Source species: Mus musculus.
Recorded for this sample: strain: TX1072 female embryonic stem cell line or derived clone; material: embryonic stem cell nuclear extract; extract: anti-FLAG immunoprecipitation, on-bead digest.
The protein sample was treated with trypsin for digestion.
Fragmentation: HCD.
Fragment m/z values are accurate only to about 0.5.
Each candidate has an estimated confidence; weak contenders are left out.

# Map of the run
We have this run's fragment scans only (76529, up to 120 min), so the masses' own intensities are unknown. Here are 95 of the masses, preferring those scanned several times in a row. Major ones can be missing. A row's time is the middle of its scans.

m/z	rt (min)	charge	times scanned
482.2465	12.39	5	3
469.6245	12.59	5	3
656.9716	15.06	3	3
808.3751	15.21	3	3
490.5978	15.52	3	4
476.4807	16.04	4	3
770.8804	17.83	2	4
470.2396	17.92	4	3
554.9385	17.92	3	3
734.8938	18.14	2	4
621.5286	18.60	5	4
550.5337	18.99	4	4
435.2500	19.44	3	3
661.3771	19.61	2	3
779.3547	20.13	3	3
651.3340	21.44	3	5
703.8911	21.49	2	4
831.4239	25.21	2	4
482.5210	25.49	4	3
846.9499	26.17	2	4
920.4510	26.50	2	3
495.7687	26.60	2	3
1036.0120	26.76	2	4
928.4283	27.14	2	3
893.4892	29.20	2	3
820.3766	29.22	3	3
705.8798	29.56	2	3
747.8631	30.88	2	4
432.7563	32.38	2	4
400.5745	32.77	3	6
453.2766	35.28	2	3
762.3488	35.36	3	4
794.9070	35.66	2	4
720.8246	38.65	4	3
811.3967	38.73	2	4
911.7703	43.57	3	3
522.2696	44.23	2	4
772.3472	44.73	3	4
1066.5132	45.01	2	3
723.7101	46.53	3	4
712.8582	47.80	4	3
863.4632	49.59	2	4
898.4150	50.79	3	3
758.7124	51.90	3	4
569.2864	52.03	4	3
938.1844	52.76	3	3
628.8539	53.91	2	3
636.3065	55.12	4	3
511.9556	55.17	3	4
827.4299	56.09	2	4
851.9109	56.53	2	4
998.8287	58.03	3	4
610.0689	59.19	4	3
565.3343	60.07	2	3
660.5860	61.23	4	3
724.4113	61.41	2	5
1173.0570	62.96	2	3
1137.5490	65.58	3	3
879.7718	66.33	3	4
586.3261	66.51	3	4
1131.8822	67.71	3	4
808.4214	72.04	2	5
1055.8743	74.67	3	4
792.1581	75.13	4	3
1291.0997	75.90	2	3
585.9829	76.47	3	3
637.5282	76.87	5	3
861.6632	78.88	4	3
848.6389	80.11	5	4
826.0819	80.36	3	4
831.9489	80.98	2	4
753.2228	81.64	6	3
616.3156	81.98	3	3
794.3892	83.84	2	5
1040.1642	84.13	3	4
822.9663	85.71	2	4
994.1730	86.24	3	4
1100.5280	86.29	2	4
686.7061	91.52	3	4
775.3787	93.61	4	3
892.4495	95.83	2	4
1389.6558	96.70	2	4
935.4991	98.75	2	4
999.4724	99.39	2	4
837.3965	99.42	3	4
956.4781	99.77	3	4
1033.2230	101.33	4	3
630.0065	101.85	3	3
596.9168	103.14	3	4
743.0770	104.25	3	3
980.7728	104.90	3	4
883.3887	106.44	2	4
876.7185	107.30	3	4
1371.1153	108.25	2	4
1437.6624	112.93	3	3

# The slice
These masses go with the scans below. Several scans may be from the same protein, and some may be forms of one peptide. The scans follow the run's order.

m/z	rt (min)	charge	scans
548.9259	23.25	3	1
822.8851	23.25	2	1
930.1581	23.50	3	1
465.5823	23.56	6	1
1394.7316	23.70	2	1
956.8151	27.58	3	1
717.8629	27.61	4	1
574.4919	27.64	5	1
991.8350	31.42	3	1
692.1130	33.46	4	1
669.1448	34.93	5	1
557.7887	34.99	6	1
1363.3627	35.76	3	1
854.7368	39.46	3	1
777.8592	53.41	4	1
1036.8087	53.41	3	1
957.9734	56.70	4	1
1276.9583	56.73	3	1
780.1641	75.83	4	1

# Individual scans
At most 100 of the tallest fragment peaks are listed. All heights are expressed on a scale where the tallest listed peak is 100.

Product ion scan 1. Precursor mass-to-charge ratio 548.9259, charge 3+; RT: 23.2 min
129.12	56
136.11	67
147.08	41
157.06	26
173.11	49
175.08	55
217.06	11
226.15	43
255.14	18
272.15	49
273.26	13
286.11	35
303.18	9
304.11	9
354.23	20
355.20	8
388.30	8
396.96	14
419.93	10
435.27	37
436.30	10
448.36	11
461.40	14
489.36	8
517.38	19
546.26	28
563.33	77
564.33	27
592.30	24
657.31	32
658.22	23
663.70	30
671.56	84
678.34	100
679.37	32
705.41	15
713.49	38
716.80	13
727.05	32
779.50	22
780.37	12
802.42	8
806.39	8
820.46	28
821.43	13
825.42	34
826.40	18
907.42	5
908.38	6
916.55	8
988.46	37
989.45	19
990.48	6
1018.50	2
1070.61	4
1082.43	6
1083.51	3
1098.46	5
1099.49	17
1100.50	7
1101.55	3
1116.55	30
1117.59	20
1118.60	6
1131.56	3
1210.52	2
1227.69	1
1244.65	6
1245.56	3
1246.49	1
Match: SSEPKQYFDQYPR - firm, 99%
Protein: Tight junction protein 1 (Tjp1, P39447)
Labelled peaks:
678.34 y5
671.56 y10²⁺
563.33 y4
136.11 imm Y
175.08 b2 or y1
272.15 y2
147.08 a2
988.46 y7
435.27 y3
286.11 b3-H2O
825.42 y6
657.31 b6
679.37 y5 13C
727.05 b12-H2O²⁺ or y11-H2O²⁺
1116.55 y8
546.26 y4-NH3
820.46 b7
564.33 y4 13C
157.06 b2-H2O or y1-H2O
779.50 y12²⁺
1117.59 y8 13C
989.45 y7 13C
255.14 y2-NH3
826.40 y6 13C
1099.49 y8-NH3
821.43 b7 13C
436.30 y3 13C
802.42 b7-H2O
1100.50 y8-NH3 13C
1082.43 b9
1244.65 y9
1098.46 y8-H2O
1083.51 b9 13C
1245.56 y9 13C
1210.52 b10

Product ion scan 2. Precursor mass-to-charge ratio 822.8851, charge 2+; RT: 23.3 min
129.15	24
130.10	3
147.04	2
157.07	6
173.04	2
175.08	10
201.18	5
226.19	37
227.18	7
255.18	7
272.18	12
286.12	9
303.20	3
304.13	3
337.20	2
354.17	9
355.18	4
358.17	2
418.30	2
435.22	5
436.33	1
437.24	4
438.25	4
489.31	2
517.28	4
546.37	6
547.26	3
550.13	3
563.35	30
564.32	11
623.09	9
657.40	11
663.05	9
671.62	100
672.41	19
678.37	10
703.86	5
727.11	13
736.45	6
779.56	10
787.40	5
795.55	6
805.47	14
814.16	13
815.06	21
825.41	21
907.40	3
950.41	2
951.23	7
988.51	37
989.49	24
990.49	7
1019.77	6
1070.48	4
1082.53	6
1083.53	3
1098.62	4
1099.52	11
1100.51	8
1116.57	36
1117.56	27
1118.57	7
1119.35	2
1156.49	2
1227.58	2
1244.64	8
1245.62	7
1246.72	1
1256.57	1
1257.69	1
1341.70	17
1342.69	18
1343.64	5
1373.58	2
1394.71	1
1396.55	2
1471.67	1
Same neutral mass as scan 1, in a different charge state and at about the same time. Recurring here: that scan's y4, y5, y6, y7, y8, y9, y10²⁺ and y12²⁺.
Match: SSEPKQYFDQYPR - firm, 99%
Protein: Tight junction protein 1 (Tjp1, P39447)
Labelled peaks:
671.62 y10²⁺
988.51 y7
1116.57 y8
563.35 y4
1117.56 y8 13C
989.49 y7 13C
825.41 y6
1342.69 y10 13C
1341.70 y10
727.11 y11-H2O²⁺ or b12-H2O²⁺
814.16 parent-H2O²⁺
272.18 y2
1099.52 y8-NH3
564.32 y4 13C
657.40 b6
175.08 b2 or y1
779.56 y12²⁺
678.37 y5
623.09 y9²⁺
286.12 b3-H2O
1244.64 y9
1100.51 y8-NH3 13C
255.18 y2-NH3
1245.62 y9 13C
157.07 b2-H2O
546.37 y4-NH3
1082.53 b9
435.22 y3
1098.62 y8-H2O
1083.53 b9 13C
304.13 b3
950.41 b8-NH3
147.04 a2
1373.58 b11
1227.58 y9-NH3
418.30 y3-NH3
436.33 y3 13C

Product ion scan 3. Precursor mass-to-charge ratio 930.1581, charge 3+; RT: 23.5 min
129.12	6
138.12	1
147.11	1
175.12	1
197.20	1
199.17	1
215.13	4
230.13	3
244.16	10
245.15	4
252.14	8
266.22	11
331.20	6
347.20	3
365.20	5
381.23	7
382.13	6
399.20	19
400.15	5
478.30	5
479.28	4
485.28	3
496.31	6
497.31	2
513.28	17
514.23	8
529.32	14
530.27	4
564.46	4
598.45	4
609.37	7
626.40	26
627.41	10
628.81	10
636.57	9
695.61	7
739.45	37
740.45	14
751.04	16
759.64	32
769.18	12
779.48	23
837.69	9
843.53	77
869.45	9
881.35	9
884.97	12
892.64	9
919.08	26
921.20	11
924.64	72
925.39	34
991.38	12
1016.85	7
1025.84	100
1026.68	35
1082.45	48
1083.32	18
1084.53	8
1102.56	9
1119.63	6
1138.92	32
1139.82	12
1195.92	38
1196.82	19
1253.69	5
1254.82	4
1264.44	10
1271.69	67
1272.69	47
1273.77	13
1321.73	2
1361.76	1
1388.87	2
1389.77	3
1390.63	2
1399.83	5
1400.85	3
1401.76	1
Match: FNHNLLPSETVHKPELSSKTPTSPK - firm, 99%
Protein: Tight junction protein 1 (Tjp1, P39447)
Labelled peaks:
1025.84 y19²⁺
843.53 y23³⁺
1271.69 y12
1082.45 y20²⁺
1272.69 y12 13C
1195.92 y22²⁺
739.45 b6
759.64 b13²⁺ or y21³⁺
1138.92 y21²⁺
626.40 b5
399.20 b3
513.28 b4
529.32 y5
769.18 y14²⁺
244.16 y2
627.41 b5 13C
1264.44 y23²⁺ or b23-H2O²⁺
881.35 y24³⁺
636.57 y12²⁺
869.45 y16²⁺
514.23 b4 13C
609.37 b5-NH3
381.23 b3-H2O
695.61 b12²⁺
129.12 y1-H2O
496.31 b4-NH3
331.20 y3
1253.69 y12-H2O
1399.83 y13
400.15 b3 13C
1254.82 y12-H2O 13C
530.27 y5 13C
1400.85 y13 13C
1389.77 b12
485.28 a4
497.31 b4-NH3 13C
1390.63 b12 13C
147.11 y1

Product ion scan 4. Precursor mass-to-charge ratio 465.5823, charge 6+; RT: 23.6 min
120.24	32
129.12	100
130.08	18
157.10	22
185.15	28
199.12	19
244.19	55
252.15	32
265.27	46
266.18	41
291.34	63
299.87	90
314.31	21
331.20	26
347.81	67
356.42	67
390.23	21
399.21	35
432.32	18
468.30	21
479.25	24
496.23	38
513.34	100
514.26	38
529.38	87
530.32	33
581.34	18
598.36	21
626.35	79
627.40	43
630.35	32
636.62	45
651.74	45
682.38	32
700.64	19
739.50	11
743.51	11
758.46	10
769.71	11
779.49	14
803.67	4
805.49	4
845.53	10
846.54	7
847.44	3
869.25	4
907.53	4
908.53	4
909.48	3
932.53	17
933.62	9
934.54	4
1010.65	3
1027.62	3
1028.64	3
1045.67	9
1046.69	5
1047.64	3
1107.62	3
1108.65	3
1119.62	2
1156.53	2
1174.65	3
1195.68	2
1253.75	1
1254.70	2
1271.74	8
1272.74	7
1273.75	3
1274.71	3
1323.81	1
The same neutral mass as scan 3, in a different charge state and at about the same time. Recurring here: scan 3's b6, y2, y3, y5, y12, y12²⁺, y16²⁺ and y22²⁺.
Match: FNHNLLPSETVHKPELSSKTPTSPK - firm, 99%
Protein: Tight junction protein 1 (Tjp1, P39447)
Labelled peaks:
129.12 y1-H2O
513.34 b4 or y14³⁺
529.38 y5
626.35 b5
244.19 y2
265.27 y5²⁺
636.62 y12²⁺
651.74 y18³⁺
627.40 b5 13C
496.23 b4-NH3
399.21 b3
530.32 y5 13C
630.35 y6
120.24 imm F
331.20 y3
598.36 a5
700.64 y13²⁺
432.32 y4
932.53 y9
739.50 b6
758.46 y7
845.53 y8
1045.67 y10
1271.74 y12
1272.74 y12 13C
1046.69 y10 13C
869.25 y16²⁺
1027.62 y10-H2O
1174.65 y11
1195.68 y22²⁺

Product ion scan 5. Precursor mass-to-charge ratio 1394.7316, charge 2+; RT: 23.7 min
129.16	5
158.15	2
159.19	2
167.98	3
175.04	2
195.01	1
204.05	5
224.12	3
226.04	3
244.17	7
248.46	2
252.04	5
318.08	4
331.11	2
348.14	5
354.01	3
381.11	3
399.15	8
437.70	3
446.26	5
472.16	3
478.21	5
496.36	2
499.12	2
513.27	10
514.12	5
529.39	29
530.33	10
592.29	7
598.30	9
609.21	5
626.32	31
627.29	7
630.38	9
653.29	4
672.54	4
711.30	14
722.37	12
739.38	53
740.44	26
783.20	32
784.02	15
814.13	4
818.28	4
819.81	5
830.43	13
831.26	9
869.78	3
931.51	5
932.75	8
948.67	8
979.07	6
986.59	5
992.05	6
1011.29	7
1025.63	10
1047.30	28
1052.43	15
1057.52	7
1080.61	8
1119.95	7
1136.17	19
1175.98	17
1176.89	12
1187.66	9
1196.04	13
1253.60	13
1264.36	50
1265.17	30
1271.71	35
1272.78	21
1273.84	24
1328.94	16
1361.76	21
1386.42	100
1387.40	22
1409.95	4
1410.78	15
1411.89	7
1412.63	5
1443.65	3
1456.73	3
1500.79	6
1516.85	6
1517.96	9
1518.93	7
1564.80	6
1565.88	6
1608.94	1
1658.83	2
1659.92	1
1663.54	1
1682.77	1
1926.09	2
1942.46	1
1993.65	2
Same neutral mass as scan 4, in a different charge state and at about the same time. Recurring here: that scan's b3, b5, b6, y3, y5, y6, y12 and y22²⁺.
Match: FNHNLLPSETVHKPELSSKTPTSPK - firm, 99%
Protein: Tight junction protein 1 (Tjp1, P39447)
Labelled peaks:
739.38 b6
1264.36 y23²⁺
1271.71 y12
626.32 b5
529.39 y5
1361.76 a12
1272.78 y12 13C
1052.43 b9
711.30 a6
1196.04 y22²⁺
1253.60 y12-H2O
722.37 b6-NH3
513.27 b4
1025.63 y19²⁺
530.33 y5 13C
598.30 a5
630.38 y6
1517.96 b13
399.15 b3
627.29 b5 13C
1500.79 b13-NH3
129.16 y1-H2O
609.21 b5-NH3
514.12 b4 13C
381.11 b3-H2O
331.11 y3
1926.09 b17-H2O

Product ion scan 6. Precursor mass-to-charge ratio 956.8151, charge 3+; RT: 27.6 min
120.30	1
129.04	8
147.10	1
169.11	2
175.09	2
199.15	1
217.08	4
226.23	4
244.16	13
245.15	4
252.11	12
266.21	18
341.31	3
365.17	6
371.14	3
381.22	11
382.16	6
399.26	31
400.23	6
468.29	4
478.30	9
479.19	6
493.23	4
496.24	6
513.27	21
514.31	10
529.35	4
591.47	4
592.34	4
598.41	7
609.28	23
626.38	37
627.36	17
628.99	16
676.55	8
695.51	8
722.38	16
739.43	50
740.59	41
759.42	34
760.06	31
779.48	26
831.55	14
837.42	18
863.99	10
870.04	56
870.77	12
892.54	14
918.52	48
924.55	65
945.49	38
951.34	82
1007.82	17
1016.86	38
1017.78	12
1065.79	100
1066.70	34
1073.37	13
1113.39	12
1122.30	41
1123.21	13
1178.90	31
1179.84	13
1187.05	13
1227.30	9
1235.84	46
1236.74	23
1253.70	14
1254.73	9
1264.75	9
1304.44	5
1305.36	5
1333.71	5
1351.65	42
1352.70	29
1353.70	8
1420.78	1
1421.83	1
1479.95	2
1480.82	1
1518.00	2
Match: FNHNLLPSETVHKPELSSKT(+79.97)PTSPK - speculative, 30%; alternatively FNHNLLPSETVHKPELSSKTPTS(+79.97)PK - speculative, 25%; alternatively FNHNLLPSETVHKPELS(+79.97)SKTPTSPK - speculative, 20%; alternatively FNHNLLPSETVHKPELSS(+79.97)KTPTSPK - speculative, 15%
The site of the modification is ambiguous.
Protein: Tight junction protein 1 (Tjp1, P39447)
Labelled peaks for the first candidate:
1065.79 y19²⁺
924.55 parent-H3PO4³⁺
870.04 y23³⁺
739.43 b6
1235.84 y22²⁺
1351.65 y12
1122.30 y20²⁺
1016.86 y18²⁺ or y19-H3PO4²⁺
626.38 b5
759.42 b13²⁺
399.26 b3
1178.90 y21²⁺
1352.70 y12 13C
609.28 b5-NH3
513.27 b4
627.36 b5 13C
722.38 b6-NH3
1253.70 y12-H3PO4
244.16 y2
1073.37 y20-H3PO4²⁺
381.22 b3-H2O
676.55 y12²⁺
695.51 b12²⁺
598.41 a5
496.24 b4-NH3
400.23 b3 13C
1333.71 y12-H2O
529.35 y5
226.23 y2-H2O
147.10 y1

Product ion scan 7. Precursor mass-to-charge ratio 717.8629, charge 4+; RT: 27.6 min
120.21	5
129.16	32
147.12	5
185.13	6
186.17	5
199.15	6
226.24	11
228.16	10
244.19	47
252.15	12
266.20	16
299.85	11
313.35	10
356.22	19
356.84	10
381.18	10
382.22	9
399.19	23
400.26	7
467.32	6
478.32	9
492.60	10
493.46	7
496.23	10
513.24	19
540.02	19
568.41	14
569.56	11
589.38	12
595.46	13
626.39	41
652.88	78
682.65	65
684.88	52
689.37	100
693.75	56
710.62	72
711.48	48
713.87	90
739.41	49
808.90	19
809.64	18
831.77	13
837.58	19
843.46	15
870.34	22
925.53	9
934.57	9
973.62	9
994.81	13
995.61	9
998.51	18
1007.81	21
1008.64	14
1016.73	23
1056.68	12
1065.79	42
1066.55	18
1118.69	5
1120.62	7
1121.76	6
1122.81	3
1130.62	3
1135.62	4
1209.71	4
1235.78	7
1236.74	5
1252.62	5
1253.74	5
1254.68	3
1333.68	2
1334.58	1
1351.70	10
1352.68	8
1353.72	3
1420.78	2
Relative to scan 3, the neutral mass is about 79.97 Da heavier. The peaks in common include scan 3's b3, b4, b5, b6, y1 and y2. Moved by the same mass, divided by the ion's charge: scan 3's y12 to 1351.70, y14²⁺ to 808.90, y19²⁺ to 1065.79, y22²⁺ to 1235.78.
Match: FNHNLLPSETVHKPELSSKTPTS(+79.97)PK - fair, 75%; alternatively FNHNLLPSETVHKPELSSKT(+79.97)PTSPK - speculative, 10%; alternatively FNHNLLPSETVHKPELSSKTPT(+79.97)SPK - speculative, 5%
The site of the modification is ambiguous.
Protein: Tight junction protein 1 (Tjp1, P39447)
Labelled peaks for the first candidate:
710.62 y19³⁺
693.75 parent-H3PO4⁴⁺
739.41 b6
244.19 y2
1065.79 y19²⁺
626.39 b5
129.16 y1-H2O
399.19 b3
540.02 y14³⁺ or y15-H3PO4³⁺
808.90 y14²⁺
513.24 b4
809.64 y15-H3PO4²⁺
843.46 b23-H3PO4³⁺
1056.68 y19-H2O²⁺
226.24 y2-H2O
381.18 b3-H2O
1351.70 y12
496.23 b4-NH3
973.62 y17²⁺
925.53 y8
1352.68 y12 13C
1235.78 y22²⁺
400.26 b3 13C
1253.74 y12-H3PO4
147.12 y1
1252.62 b11
1135.62 b10-H2O
1130.62 b20²⁺
1333.68 y12-H2O
1334.58 y12-H2O 13C

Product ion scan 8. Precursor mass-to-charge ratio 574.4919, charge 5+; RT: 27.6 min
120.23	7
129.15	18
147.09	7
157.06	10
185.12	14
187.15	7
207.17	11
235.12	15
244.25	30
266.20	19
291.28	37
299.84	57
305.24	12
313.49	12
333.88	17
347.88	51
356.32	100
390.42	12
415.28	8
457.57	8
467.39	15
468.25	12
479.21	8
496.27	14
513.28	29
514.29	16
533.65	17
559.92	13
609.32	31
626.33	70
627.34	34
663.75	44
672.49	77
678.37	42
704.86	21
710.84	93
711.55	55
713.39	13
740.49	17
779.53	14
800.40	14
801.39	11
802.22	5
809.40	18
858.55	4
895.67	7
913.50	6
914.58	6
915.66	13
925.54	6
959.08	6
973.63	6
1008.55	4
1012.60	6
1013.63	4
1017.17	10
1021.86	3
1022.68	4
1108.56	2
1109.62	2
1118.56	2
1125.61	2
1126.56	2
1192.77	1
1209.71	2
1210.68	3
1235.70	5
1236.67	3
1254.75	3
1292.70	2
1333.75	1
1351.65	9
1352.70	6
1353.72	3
Against scan 3, the neutral mass is about 79.97 Da heavier. Shared peaks include scan 3's b4, b5, y1 and y2. Moved by the same mass: scan 3's y5 to 609.32, y12 to 1351.65.
Match: FNHNLLPSETVHKPELSSKTPTS(+79.97)PK - good, 95%
Protein: Tight junction protein 1 (Tjp1, P39447)
Labelled peaks:
710.84 y19³⁺
626.33 b5
627.34 b5 13C
609.32 y5
244.25 y2
513.28 b4
129.15 y1-H2O
809.40 y14²⁺ or y15-H3PO4²⁺
740.49 y7-H3PO4 or y13²⁺
800.40 y14-NH3²⁺ or y14-H2O²⁺
496.27 b4-NH3
305.24 y5²⁺
157.06 y3-H3PO4²⁺
1017.17 y18²⁺
1351.65 y12
147.09 y1
1012.60 y9
914.58 y9-H3PO4
1352.70 y12 13C
925.54 y8
973.63 y17²⁺
858.55 y15²⁺
1013.63 y9 13C
1254.75 y11
1125.61 y10
1108.56 y10-NH3
1126.56 y10 13C
1109.62 y10-NH3 13C

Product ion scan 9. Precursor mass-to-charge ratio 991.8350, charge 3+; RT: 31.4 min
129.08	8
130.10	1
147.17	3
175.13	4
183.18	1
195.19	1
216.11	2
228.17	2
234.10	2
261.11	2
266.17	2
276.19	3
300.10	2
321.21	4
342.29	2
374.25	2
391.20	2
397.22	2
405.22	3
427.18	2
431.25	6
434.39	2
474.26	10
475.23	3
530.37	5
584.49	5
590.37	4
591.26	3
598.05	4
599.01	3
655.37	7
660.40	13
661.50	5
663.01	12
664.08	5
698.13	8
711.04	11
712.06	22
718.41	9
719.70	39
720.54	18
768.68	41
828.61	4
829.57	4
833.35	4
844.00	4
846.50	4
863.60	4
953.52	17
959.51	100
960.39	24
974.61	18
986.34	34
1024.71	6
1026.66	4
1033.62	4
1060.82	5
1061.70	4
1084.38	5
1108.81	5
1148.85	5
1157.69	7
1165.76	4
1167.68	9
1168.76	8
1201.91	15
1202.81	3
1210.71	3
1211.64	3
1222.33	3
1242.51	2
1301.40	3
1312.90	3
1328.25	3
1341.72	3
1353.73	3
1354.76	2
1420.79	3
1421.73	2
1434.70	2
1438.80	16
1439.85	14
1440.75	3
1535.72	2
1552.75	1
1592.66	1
Match: KFES(+79.97)PKFNHNLLPSETVHKPELSSK - good, 90%
Protein: Tight junction protein 1 (Tjp1, P39447)
Labelled peaks:
959.51 parent-H3PO4³⁺
768.68 b12²⁺
719.70 b12-H3PO4²⁺ or y13²⁺
712.06 b11²⁺
1438.80 y13
1201.91 y21²⁺
1439.85 y13 13C
660.40 y6
663.01 b11-H3PO4²⁺ or y12-NH3²⁺
711.04 y13-H2O²⁺
474.26 b4-H3PO4
1167.68 a9
129.08 y1-H2O
655.37 b10²⁺
1024.71 y9
1108.81 b19-H3PO4²⁺
661.50 y6 13C
846.50 b7-H3PO4
321.21 y3
475.23 b4-H3PO4 13C
147.17 y1
276.19 b2
405.22 b3
1341.72 y12
1420.79 y13-H2O
234.10 y2
434.39 y4
1421.73 y13-H2O 13C
1535.72 b12

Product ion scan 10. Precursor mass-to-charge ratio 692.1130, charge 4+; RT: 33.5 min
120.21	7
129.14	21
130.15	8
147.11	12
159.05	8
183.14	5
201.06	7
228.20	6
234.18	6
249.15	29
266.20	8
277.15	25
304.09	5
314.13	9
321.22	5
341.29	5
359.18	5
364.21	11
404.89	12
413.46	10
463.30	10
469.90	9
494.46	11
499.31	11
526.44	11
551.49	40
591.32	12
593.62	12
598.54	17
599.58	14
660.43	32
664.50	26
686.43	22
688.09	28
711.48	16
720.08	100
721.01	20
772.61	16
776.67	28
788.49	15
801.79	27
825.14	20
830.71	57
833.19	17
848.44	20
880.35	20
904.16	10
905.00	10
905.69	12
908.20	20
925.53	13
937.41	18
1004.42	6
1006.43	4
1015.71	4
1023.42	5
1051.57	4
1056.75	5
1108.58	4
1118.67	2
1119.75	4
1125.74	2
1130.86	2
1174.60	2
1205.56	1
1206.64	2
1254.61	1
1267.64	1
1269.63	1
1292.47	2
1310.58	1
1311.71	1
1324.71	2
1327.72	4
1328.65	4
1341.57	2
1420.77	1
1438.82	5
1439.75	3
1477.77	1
Against scan 9, this peptide measures about 208.06 Da lighter. Shared peaks include scan 9's y1, y2, y3, y6, y12 and y13. Moved by the same mass, divided by the ion's charge: that scan's b10²⁺ to 551.49 (b9²⁺ here), b12 to 1327.72 (b11 here), b12²⁺ to 664.50 (b11²⁺ here).
Match: FESPKFNHNLLPSETVHKPELSSK - firm, 99%
Protein: Tight junction protein 1 (Tjp1, P39447)
Labelled peaks:
720.08 y13²⁺
830.71 y22³⁺
551.49 b9²⁺
660.43 y6
249.15 a2
776.67 y14²⁺
801.79 y21³⁺
664.50 b11²⁺
277.15 b2
129.14 y1-H2O
833.19 y15²⁺
788.49 y7
925.53 y8
147.11 y1
364.21 b3
494.46 b8²⁺
463.30 y8²⁺
234.18 y2
304.09 y3-NH3
321.22 y3
1438.82 y13
1108.58 y10-NH3
1328.65 b11 13C
1327.72 b11
1015.71 y18²⁺
1439.75 y13 13C
1125.74 y10
1341.57 y12
1254.61 y11

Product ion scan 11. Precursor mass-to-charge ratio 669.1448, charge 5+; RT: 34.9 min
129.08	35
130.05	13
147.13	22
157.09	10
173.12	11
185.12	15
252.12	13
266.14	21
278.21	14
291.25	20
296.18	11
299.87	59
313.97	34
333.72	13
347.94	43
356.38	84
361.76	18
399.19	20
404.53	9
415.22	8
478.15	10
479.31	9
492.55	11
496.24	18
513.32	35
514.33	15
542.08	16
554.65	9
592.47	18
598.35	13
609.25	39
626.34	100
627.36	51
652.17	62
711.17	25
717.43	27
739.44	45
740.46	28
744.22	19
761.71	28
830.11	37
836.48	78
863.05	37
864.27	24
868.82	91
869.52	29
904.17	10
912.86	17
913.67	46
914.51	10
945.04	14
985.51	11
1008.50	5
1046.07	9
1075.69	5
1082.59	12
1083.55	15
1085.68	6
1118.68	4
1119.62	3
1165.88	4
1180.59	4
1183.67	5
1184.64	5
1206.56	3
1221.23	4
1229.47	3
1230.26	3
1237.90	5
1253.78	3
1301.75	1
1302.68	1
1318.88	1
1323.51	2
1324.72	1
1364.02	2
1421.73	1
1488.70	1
Compared with scan 8, this peptide measures about 473.26 Da heavier. Recurring here: that scan's b4, b5 and y1. Moved by the same mass, divided by the ion's charge: scan 8's y2 to 717.43 (y6 here), y5 to 1082.59 (y9 here), y5²⁺ to 542.08 (y9²⁺ here), y19³⁺ to 868.82 (y23³⁺ here).
Match: FNHNLLPSETVHKPELSSKTPTS(+79.97)PKTLMK - good, 90%; alternatively FNHNLLPSETVHKPELSSKTPT(+79.97)SPKTLMK - speculative, 5%
The site of the modification is ambiguous.
Protein: Tight junction protein 1 (Tjp1, P39447)
Labelled peaks for the first candidate:
626.34 b5
868.82 y23³⁺
836.48 b7
627.36 b5 13C
739.44 b6
609.25 y16³⁺ or b5-NH3
513.32 b4
129.08 y1-H2O
313.97 b5²⁺
740.46 b6 13C
717.43 y6
147.13 y1
399.19 b3
592.47 y10²⁺
496.24 b4-NH3
912.86 y16²⁺
542.08 y9²⁺
514.33 b4 13C
278.21 y2
598.35 a5
1082.59 y9
985.51 y8
904.17 y16-H2O²⁺
1085.68 y10-H3PO4
1183.67 y10

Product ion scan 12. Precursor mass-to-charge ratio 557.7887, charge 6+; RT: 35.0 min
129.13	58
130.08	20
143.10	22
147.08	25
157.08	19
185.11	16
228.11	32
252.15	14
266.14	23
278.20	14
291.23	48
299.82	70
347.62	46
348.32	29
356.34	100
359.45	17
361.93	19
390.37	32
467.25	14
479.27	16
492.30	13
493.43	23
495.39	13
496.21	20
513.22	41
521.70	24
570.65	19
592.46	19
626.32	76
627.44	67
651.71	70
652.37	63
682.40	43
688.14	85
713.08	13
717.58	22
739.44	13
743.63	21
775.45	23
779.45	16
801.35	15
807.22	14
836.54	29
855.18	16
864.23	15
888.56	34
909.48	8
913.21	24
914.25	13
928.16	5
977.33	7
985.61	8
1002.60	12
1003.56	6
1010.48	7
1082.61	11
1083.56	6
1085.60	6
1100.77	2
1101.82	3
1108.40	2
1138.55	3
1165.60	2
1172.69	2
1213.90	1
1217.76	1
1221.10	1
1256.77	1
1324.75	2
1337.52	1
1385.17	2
Same neutral mass as scan 11, at another charge and at about the same time. Shared peaks include scan 11's b7, y1, y2, y6, y8, y9, y10²⁺ and y16²⁺.
Match: FNHNLLPSETVHKPELSSKTPTS(+79.97)PKTLMK - tentative, 60%; alternatively FNHNLLPSETVHKPELSSKT(+79.97)PTSPKTLMK - speculative, 30%; alternatively FNHNLLPSETVHKPELSSKTPT(+79.97)SPKTLMK - speculative, 5%
The site of the modification is ambiguous.
Protein: Tight junction protein 1 (Tjp1, P39447)
Labelled peaks for the first candidate:
626.32 b5
651.71 y17³⁺
129.13 y1-H2O
513.22 b4
836.54 b7
147.08 y1
913.21 y16²⁺
493.43 y8²⁺
717.58 y6
743.63 y13²⁺
496.21 b4-NH3
592.46 y10²⁺
359.45 y6²⁺
278.20 y2
739.44 b6
492.30 y4
1082.61 y9
985.61 y8
977.33 y17²⁺
1083.56 y9 13C
1085.60 y10-H3PO4
928.16 y17-H3PO4²⁺
1165.60 y10-H2O

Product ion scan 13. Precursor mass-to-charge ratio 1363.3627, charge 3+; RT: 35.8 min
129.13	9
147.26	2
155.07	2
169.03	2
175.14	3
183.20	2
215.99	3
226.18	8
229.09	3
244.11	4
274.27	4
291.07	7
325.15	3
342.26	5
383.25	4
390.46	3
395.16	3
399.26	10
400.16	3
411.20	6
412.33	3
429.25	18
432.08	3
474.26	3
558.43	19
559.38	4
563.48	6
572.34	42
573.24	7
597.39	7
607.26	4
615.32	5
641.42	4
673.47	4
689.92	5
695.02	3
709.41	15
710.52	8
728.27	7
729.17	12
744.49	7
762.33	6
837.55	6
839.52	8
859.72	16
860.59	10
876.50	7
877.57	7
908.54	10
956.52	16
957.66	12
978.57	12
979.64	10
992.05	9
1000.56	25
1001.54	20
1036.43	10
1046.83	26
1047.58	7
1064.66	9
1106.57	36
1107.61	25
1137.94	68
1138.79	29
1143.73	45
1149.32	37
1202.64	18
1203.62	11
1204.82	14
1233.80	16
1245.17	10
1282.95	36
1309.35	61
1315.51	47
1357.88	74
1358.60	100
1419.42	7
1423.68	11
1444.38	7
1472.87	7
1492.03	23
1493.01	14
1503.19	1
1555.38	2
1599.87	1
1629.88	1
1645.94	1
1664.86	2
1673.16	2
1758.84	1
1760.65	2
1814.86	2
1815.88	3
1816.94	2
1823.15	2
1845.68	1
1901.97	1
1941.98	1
Match: KDVNDTASFKPPEVASKPPGASLAGPKPVPQSQFSEHDK - firm, 99%
Protein: Tight junction protein 1 (Tjp1, P39447)
Labelled peaks:
1137.94 y22²⁺
572.34 b5
1106.57 b10
1107.61 b10 13C
1492.03 y29²⁺
1202.64 y10
429.25 a4
956.52 b18²⁺
1204.82 b24²⁺
978.57 b9
1245.17 y24²⁺
399.26 y3
129.13 y1-H2O
226.18 b2-H2O
876.50 y16²⁺
597.39 y5-H2O
744.49 b7
573.24 b5 13C
762.33 y6
615.32 y5
673.47 b6
325.15 b3-H2O
400.16 y3 13C
229.09 b4²⁺
1673.16 y32²⁺
147.26 y1
1599.87 b15

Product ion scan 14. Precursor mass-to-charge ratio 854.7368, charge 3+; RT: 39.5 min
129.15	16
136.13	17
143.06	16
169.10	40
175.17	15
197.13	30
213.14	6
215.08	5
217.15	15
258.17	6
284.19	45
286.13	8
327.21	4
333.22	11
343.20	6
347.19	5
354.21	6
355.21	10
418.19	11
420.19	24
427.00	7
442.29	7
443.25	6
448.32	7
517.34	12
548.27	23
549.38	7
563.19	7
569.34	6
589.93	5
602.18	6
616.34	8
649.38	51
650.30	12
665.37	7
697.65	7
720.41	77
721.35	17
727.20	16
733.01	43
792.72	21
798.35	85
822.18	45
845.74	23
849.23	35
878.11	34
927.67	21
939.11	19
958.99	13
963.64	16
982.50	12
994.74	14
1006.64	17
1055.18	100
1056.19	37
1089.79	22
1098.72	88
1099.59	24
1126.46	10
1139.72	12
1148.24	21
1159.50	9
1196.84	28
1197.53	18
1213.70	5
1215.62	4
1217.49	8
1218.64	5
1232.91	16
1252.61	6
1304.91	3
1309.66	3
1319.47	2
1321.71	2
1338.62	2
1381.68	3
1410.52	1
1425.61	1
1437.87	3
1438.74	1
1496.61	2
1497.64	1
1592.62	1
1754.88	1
Match: AVPVSPSAVEEDEDED(-18.01)GHTVVATAR - speculative, 35%; alternatively AVPVSPSAVEEDEDE(-18.01)DGHTVVATAR - speculative, 25%; alternatively AVPVSPSAVEEDEDEDGHT(-18.01)VVATAR - speculative, 20%
The site of the modification is ambiguous.
Protein: Tight junction protein 1 (Tjp1, P39447)
Labelled peaks for the first candidate:
1055.18 y20²⁺
1098.72 y21²⁺
798.35 y23³⁺
733.01 y21³⁺
878.11 y16²⁺
1196.84 y23²⁺
927.67 y17²⁺
1148.24 y22²⁺
1006.64 y19²⁺
143.06 a2
175.17 y1
517.34 y5
418.19 y4
355.21 b8²⁺
1159.50 b23²⁺
616.34 y6
569.34 y11²⁺
1252.61 y12
347.19 y3
1381.68 y13
1496.61 y14
1497.64 y14 13C
1754.88 y16
1425.61 b14

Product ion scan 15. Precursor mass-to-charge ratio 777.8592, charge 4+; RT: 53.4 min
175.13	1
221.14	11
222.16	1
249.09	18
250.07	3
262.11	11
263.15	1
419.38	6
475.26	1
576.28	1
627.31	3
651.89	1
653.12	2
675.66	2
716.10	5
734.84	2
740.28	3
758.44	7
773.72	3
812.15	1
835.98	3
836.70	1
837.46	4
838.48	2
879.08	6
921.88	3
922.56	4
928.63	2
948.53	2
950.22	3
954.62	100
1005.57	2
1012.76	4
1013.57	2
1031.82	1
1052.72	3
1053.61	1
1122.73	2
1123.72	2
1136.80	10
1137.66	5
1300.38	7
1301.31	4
Match: (-17.03)-QHPEEASERGYFQRFEEPAPLSYDSR - good, 90%
Protein: Tight junction protein 1 (Tjp1, P39447)
Labelled peaks:
249.09 b2
262.11 y2
221.14 a2
1136.80 b19²⁺
879.08 y22³⁺
419.38 y7²⁺
837.46 y7
1052.72 b17²⁺
627.31 y5
740.28 y6
1005.57 y9
838.48 y7 13C
175.13 y1

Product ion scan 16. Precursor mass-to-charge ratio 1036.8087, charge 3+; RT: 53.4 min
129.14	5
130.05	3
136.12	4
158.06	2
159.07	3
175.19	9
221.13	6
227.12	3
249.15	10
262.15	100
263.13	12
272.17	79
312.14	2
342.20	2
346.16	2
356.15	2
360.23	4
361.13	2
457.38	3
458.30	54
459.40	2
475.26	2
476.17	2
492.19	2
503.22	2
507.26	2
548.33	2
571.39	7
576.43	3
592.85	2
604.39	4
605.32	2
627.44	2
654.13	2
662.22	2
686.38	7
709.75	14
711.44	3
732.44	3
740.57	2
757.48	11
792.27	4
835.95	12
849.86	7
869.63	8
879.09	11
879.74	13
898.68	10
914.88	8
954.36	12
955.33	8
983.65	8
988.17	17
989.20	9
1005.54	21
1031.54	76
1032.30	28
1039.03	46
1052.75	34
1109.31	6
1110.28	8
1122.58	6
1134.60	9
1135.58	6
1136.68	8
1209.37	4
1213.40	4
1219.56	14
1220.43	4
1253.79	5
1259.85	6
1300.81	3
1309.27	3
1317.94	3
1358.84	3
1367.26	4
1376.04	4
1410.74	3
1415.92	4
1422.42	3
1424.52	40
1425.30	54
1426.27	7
The same neutral mass as scan 15, in a different charge state and at about the same time. Recurring here: scan 15's b2, b17²⁺, b19²⁺, y1, y2, y9 and y22³⁺.
Match: (-17.03)-QHPEEASERGYFQRFEEPAPLSYDSR - firm, 99%
Protein: Tight junction protein 1 (Tjp1, P39447)
Labelled peaks:
262.15 y2
1031.54 y17²⁺
458.30 b4-NH3
1424.52 b24²⁺
1052.75 b17²⁺
1005.54 y9
988.17 b16²⁺
835.95 y21³⁺
954.36 y24³⁺
879.09 y22³⁺
249.15 b2
1134.60 y10
175.19 y1
1136.68 b19²⁺
849.86 b14²⁺
1135.58 y10 13C
221.13 a2
604.39 b5
136.12 imm Y
360.23 y3-NH3
1410.74 y12
459.40 b4-NH3 13C
475.26 b4
605.32 b5 13C
346.16 b3

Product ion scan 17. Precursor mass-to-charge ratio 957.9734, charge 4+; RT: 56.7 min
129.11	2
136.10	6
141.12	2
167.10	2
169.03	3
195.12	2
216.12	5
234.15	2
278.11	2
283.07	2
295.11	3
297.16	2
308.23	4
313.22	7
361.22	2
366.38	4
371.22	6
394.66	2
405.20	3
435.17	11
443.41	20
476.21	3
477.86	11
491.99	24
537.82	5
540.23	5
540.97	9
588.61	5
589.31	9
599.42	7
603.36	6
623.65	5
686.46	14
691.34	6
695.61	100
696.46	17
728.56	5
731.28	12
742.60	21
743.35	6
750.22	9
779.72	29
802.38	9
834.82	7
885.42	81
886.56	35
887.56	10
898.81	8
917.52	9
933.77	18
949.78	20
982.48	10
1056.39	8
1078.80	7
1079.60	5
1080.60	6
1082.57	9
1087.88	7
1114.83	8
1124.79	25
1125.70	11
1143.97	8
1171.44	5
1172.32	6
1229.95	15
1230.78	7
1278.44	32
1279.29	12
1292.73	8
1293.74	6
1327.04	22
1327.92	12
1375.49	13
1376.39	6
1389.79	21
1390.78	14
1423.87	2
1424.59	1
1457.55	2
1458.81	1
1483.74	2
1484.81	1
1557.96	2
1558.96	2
Match: RYDPAQAT(+79.97)PPPPPLPSQYSQPAPPLSSSSLHIHSK - firm, 98%
Protein: Tight junction protein 1 (Tjp1, P39447)
Labelled peaks:
695.61 y13²⁺
885.42 b8-H3PO4
886.56 b8-H3PO4 13C
1278.44 y24²⁺
779.72 y15²⁺
1124.79 y21²⁺
491.99 b9-H3PO4²⁺ or b8²⁺
1327.04 y25²⁺
1389.79 y13
742.60 b14-H3PO4²⁺
443.41 b8-H3PO4²⁺
949.78 y27³⁺
933.77 parent-H3PO4⁴⁺
1229.95 y23²⁺
1390.78 y13 13C
1375.49 y26²⁺
731.28 b6
435.17 b3
982.48 b9-H3PO4
917.52 y26³⁺
750.22 y21³⁺
802.38 b7
1082.57 y10
540.97 b9²⁺
1292.73 y12
898.81 b17-H3PO4²⁺
1087.88 b20-H3PO4²⁺
1080.60 b9
1293.74 y12 13C
371.22 y3
136.10 imm Y
216.12 y2-H2O
1171.44 b22-H3PO4²⁺
540.23 b10-H3PO4²⁺
366.38 b6²⁺
1558.96 y15 13C
234.15 y2
1423.87 y27²⁺
1557.96 y15
1483.74 b14-H3PO4
1484.81 b14-H3PO4 13C

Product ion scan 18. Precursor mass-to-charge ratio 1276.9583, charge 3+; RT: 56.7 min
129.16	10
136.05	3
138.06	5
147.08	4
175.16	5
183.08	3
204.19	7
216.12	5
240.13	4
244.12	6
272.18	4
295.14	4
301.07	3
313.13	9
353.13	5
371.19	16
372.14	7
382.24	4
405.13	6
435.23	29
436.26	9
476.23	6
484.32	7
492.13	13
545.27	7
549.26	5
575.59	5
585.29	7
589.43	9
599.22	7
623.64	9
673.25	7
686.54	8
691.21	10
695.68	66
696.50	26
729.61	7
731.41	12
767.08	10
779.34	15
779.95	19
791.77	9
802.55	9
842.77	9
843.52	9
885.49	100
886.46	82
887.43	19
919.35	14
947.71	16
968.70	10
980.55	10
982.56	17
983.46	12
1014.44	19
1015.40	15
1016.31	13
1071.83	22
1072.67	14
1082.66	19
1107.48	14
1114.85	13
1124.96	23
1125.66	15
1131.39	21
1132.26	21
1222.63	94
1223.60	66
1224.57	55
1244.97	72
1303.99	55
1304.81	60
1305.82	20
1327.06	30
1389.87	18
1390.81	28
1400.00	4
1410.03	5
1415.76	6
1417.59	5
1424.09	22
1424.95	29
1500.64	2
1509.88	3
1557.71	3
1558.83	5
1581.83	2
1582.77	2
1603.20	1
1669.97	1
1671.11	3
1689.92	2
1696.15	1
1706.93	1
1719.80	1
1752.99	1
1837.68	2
Same neutral mass as scan 17, in a different charge state and at about the same time. Recurring here: that scan's b7, y3, y10, y13, y13²⁺, y21²⁺, y25²⁺ and y27²⁺.
Match: RYDPAQAT(+79.97)PPPPPLPSQYSQPAPPLSSSSLHIHSK - firm, 98%
Protein: Tight junction protein 1 (Tjp1, P39447)
Labelled peaks:
885.49 b8-H3PO4
695.68 y13²⁺
1327.06 y25²⁺
435.23 b3
1124.96 y21²⁺
1424.09 y27²⁺
1082.66 y10
1389.87 y13
982.56 b9-H3PO4
947.71 b17²⁺
371.19 y3
492.13 b9-H3PO4²⁺ or b8²⁺
731.41 b6
129.16 a1 or y1-H2O
968.70 y18²⁺
791.77 b14²⁺
802.55 b7
436.26 b3 13C
843.52 y16²⁺
585.29 b5-H2O
484.32 y4
216.12 y2-H2O
353.13 y3-H2O
147.08 y1
136.05 imm Y
1581.83 b14

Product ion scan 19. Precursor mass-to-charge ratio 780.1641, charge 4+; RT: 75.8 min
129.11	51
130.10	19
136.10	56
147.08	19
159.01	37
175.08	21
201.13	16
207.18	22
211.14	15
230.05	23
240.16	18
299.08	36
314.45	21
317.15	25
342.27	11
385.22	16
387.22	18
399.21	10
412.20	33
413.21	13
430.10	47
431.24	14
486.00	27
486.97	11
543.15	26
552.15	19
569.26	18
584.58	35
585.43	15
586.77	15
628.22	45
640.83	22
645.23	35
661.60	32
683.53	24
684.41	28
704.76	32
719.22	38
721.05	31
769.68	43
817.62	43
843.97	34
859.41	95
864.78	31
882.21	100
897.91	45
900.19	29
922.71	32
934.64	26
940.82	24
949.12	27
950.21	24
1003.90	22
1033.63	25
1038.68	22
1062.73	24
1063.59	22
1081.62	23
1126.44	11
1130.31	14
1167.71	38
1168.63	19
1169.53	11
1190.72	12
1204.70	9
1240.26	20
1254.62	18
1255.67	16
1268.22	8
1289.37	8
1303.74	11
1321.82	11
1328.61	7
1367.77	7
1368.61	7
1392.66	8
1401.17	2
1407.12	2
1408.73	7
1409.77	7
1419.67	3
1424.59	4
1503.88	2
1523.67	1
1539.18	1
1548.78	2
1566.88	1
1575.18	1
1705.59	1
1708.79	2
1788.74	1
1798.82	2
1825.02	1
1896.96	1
Match: DNSILPPLDKEKGETLLSPLVM(+15.99)CGPHGLK - firm, 99%
Protein: Tight junction protein 1 (Tjp1, P39447)
Labelled peaks:
859.41 y24³⁺
129.11 y1-H2O
430.10 b4
1167.71 y11
159.01 y3²⁺ or b3²⁺
299.08 b3-H2O or y3-H2O
584.58 b16³⁺ or y11²⁺
412.20 b4-H2O
704.76 b13²⁺
721.05 b20³⁺
684.41 y13²⁺
934.64 b26³⁺ or y26³⁺
543.15 b5
317.15 y3 or b3
683.53 b19³⁺
230.05 b2
147.08 y1
1168.63 y11 13C
1254.62 y12
431.24 b4 13C
1368.61 y13 13C
1367.77 y13

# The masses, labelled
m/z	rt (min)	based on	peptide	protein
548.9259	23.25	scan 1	SSEPKQYFDQYPR	Tjp1
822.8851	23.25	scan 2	SSEPKQYFDQYPR	Tjp1
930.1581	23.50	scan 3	FNHNLLPSETVHKPELSSKTPTSPK	Tjp1
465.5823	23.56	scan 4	FNHNLLPSETVHKPELSSKTPTSPK	Tjp1
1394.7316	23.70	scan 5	FNHNLLPSETVHKPELSSKTPTSPK	Tjp1
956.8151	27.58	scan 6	FNHNLLPSETVHKPELSSKT(+79.97)PTSPK (site uncertain)	Tjp1
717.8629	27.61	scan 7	FNHNLLPSETVHKPELSSKTPTS(+79.97)PK (site uncertain)	Tjp1
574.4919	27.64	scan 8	FNHNLLPSETVHKPELSSKTPTS(+79.97)PK	Tjp1
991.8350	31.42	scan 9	KFES(+79.97)PKFNHNLLPSETVHKPELSSK	Tjp1
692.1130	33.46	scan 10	FESPKFNHNLLPSETVHKPELSSK	Tjp1
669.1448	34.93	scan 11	FNHNLLPSETVHKPELSSKTPTS(+79.97)PKTLMK (site uncertain)	Tjp1
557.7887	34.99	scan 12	FNHNLLPSETVHKPELSSKTPTS(+79.97)PKTLMK (site uncertain)	Tjp1
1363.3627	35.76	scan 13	KDVNDTASFKPPEVASKPPGASLAGPKPVPQSQFSEHDK	Tjp1
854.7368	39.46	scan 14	AVPVSPSAVEEDEDED(-18.01)GHTVVATAR (site uncertain)	Tjp1
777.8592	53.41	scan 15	(-17.03)-QHPEEASERGYFQRFEEPAPLSYDSR	Tjp1
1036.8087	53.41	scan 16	(-17.03)-QHPEEASERGYFQRFEEPAPLSYDSR	Tjp1
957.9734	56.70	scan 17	RYDPAQAT(+79.97)PPPPPLPSQYSQPAPPLSSSSLHIHSK	Tjp1
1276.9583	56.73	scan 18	RYDPAQAT(+79.97)PPPPPLPSQYSQPAPPLSSSSLHIHSK	Tjp1
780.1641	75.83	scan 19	DNSILPPLDKEKGETLLSPLVM(+15.99)CGPHGLK	Tjp1

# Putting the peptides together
- Scans 1, 2, 3, 4, 5, 6, 7, 8, 9, 10, 11, 12, 13, 14, 15, 16, 17, 18 and 19: 10 peptides of Tight junction protein 1 (Tjp1, P39447). These scans cover residues 1117-1142, 1184-1196, 1282-1320, 1416-1450, 1539-1573, 1610-1634 and 1675-1703 of its 1745 residues.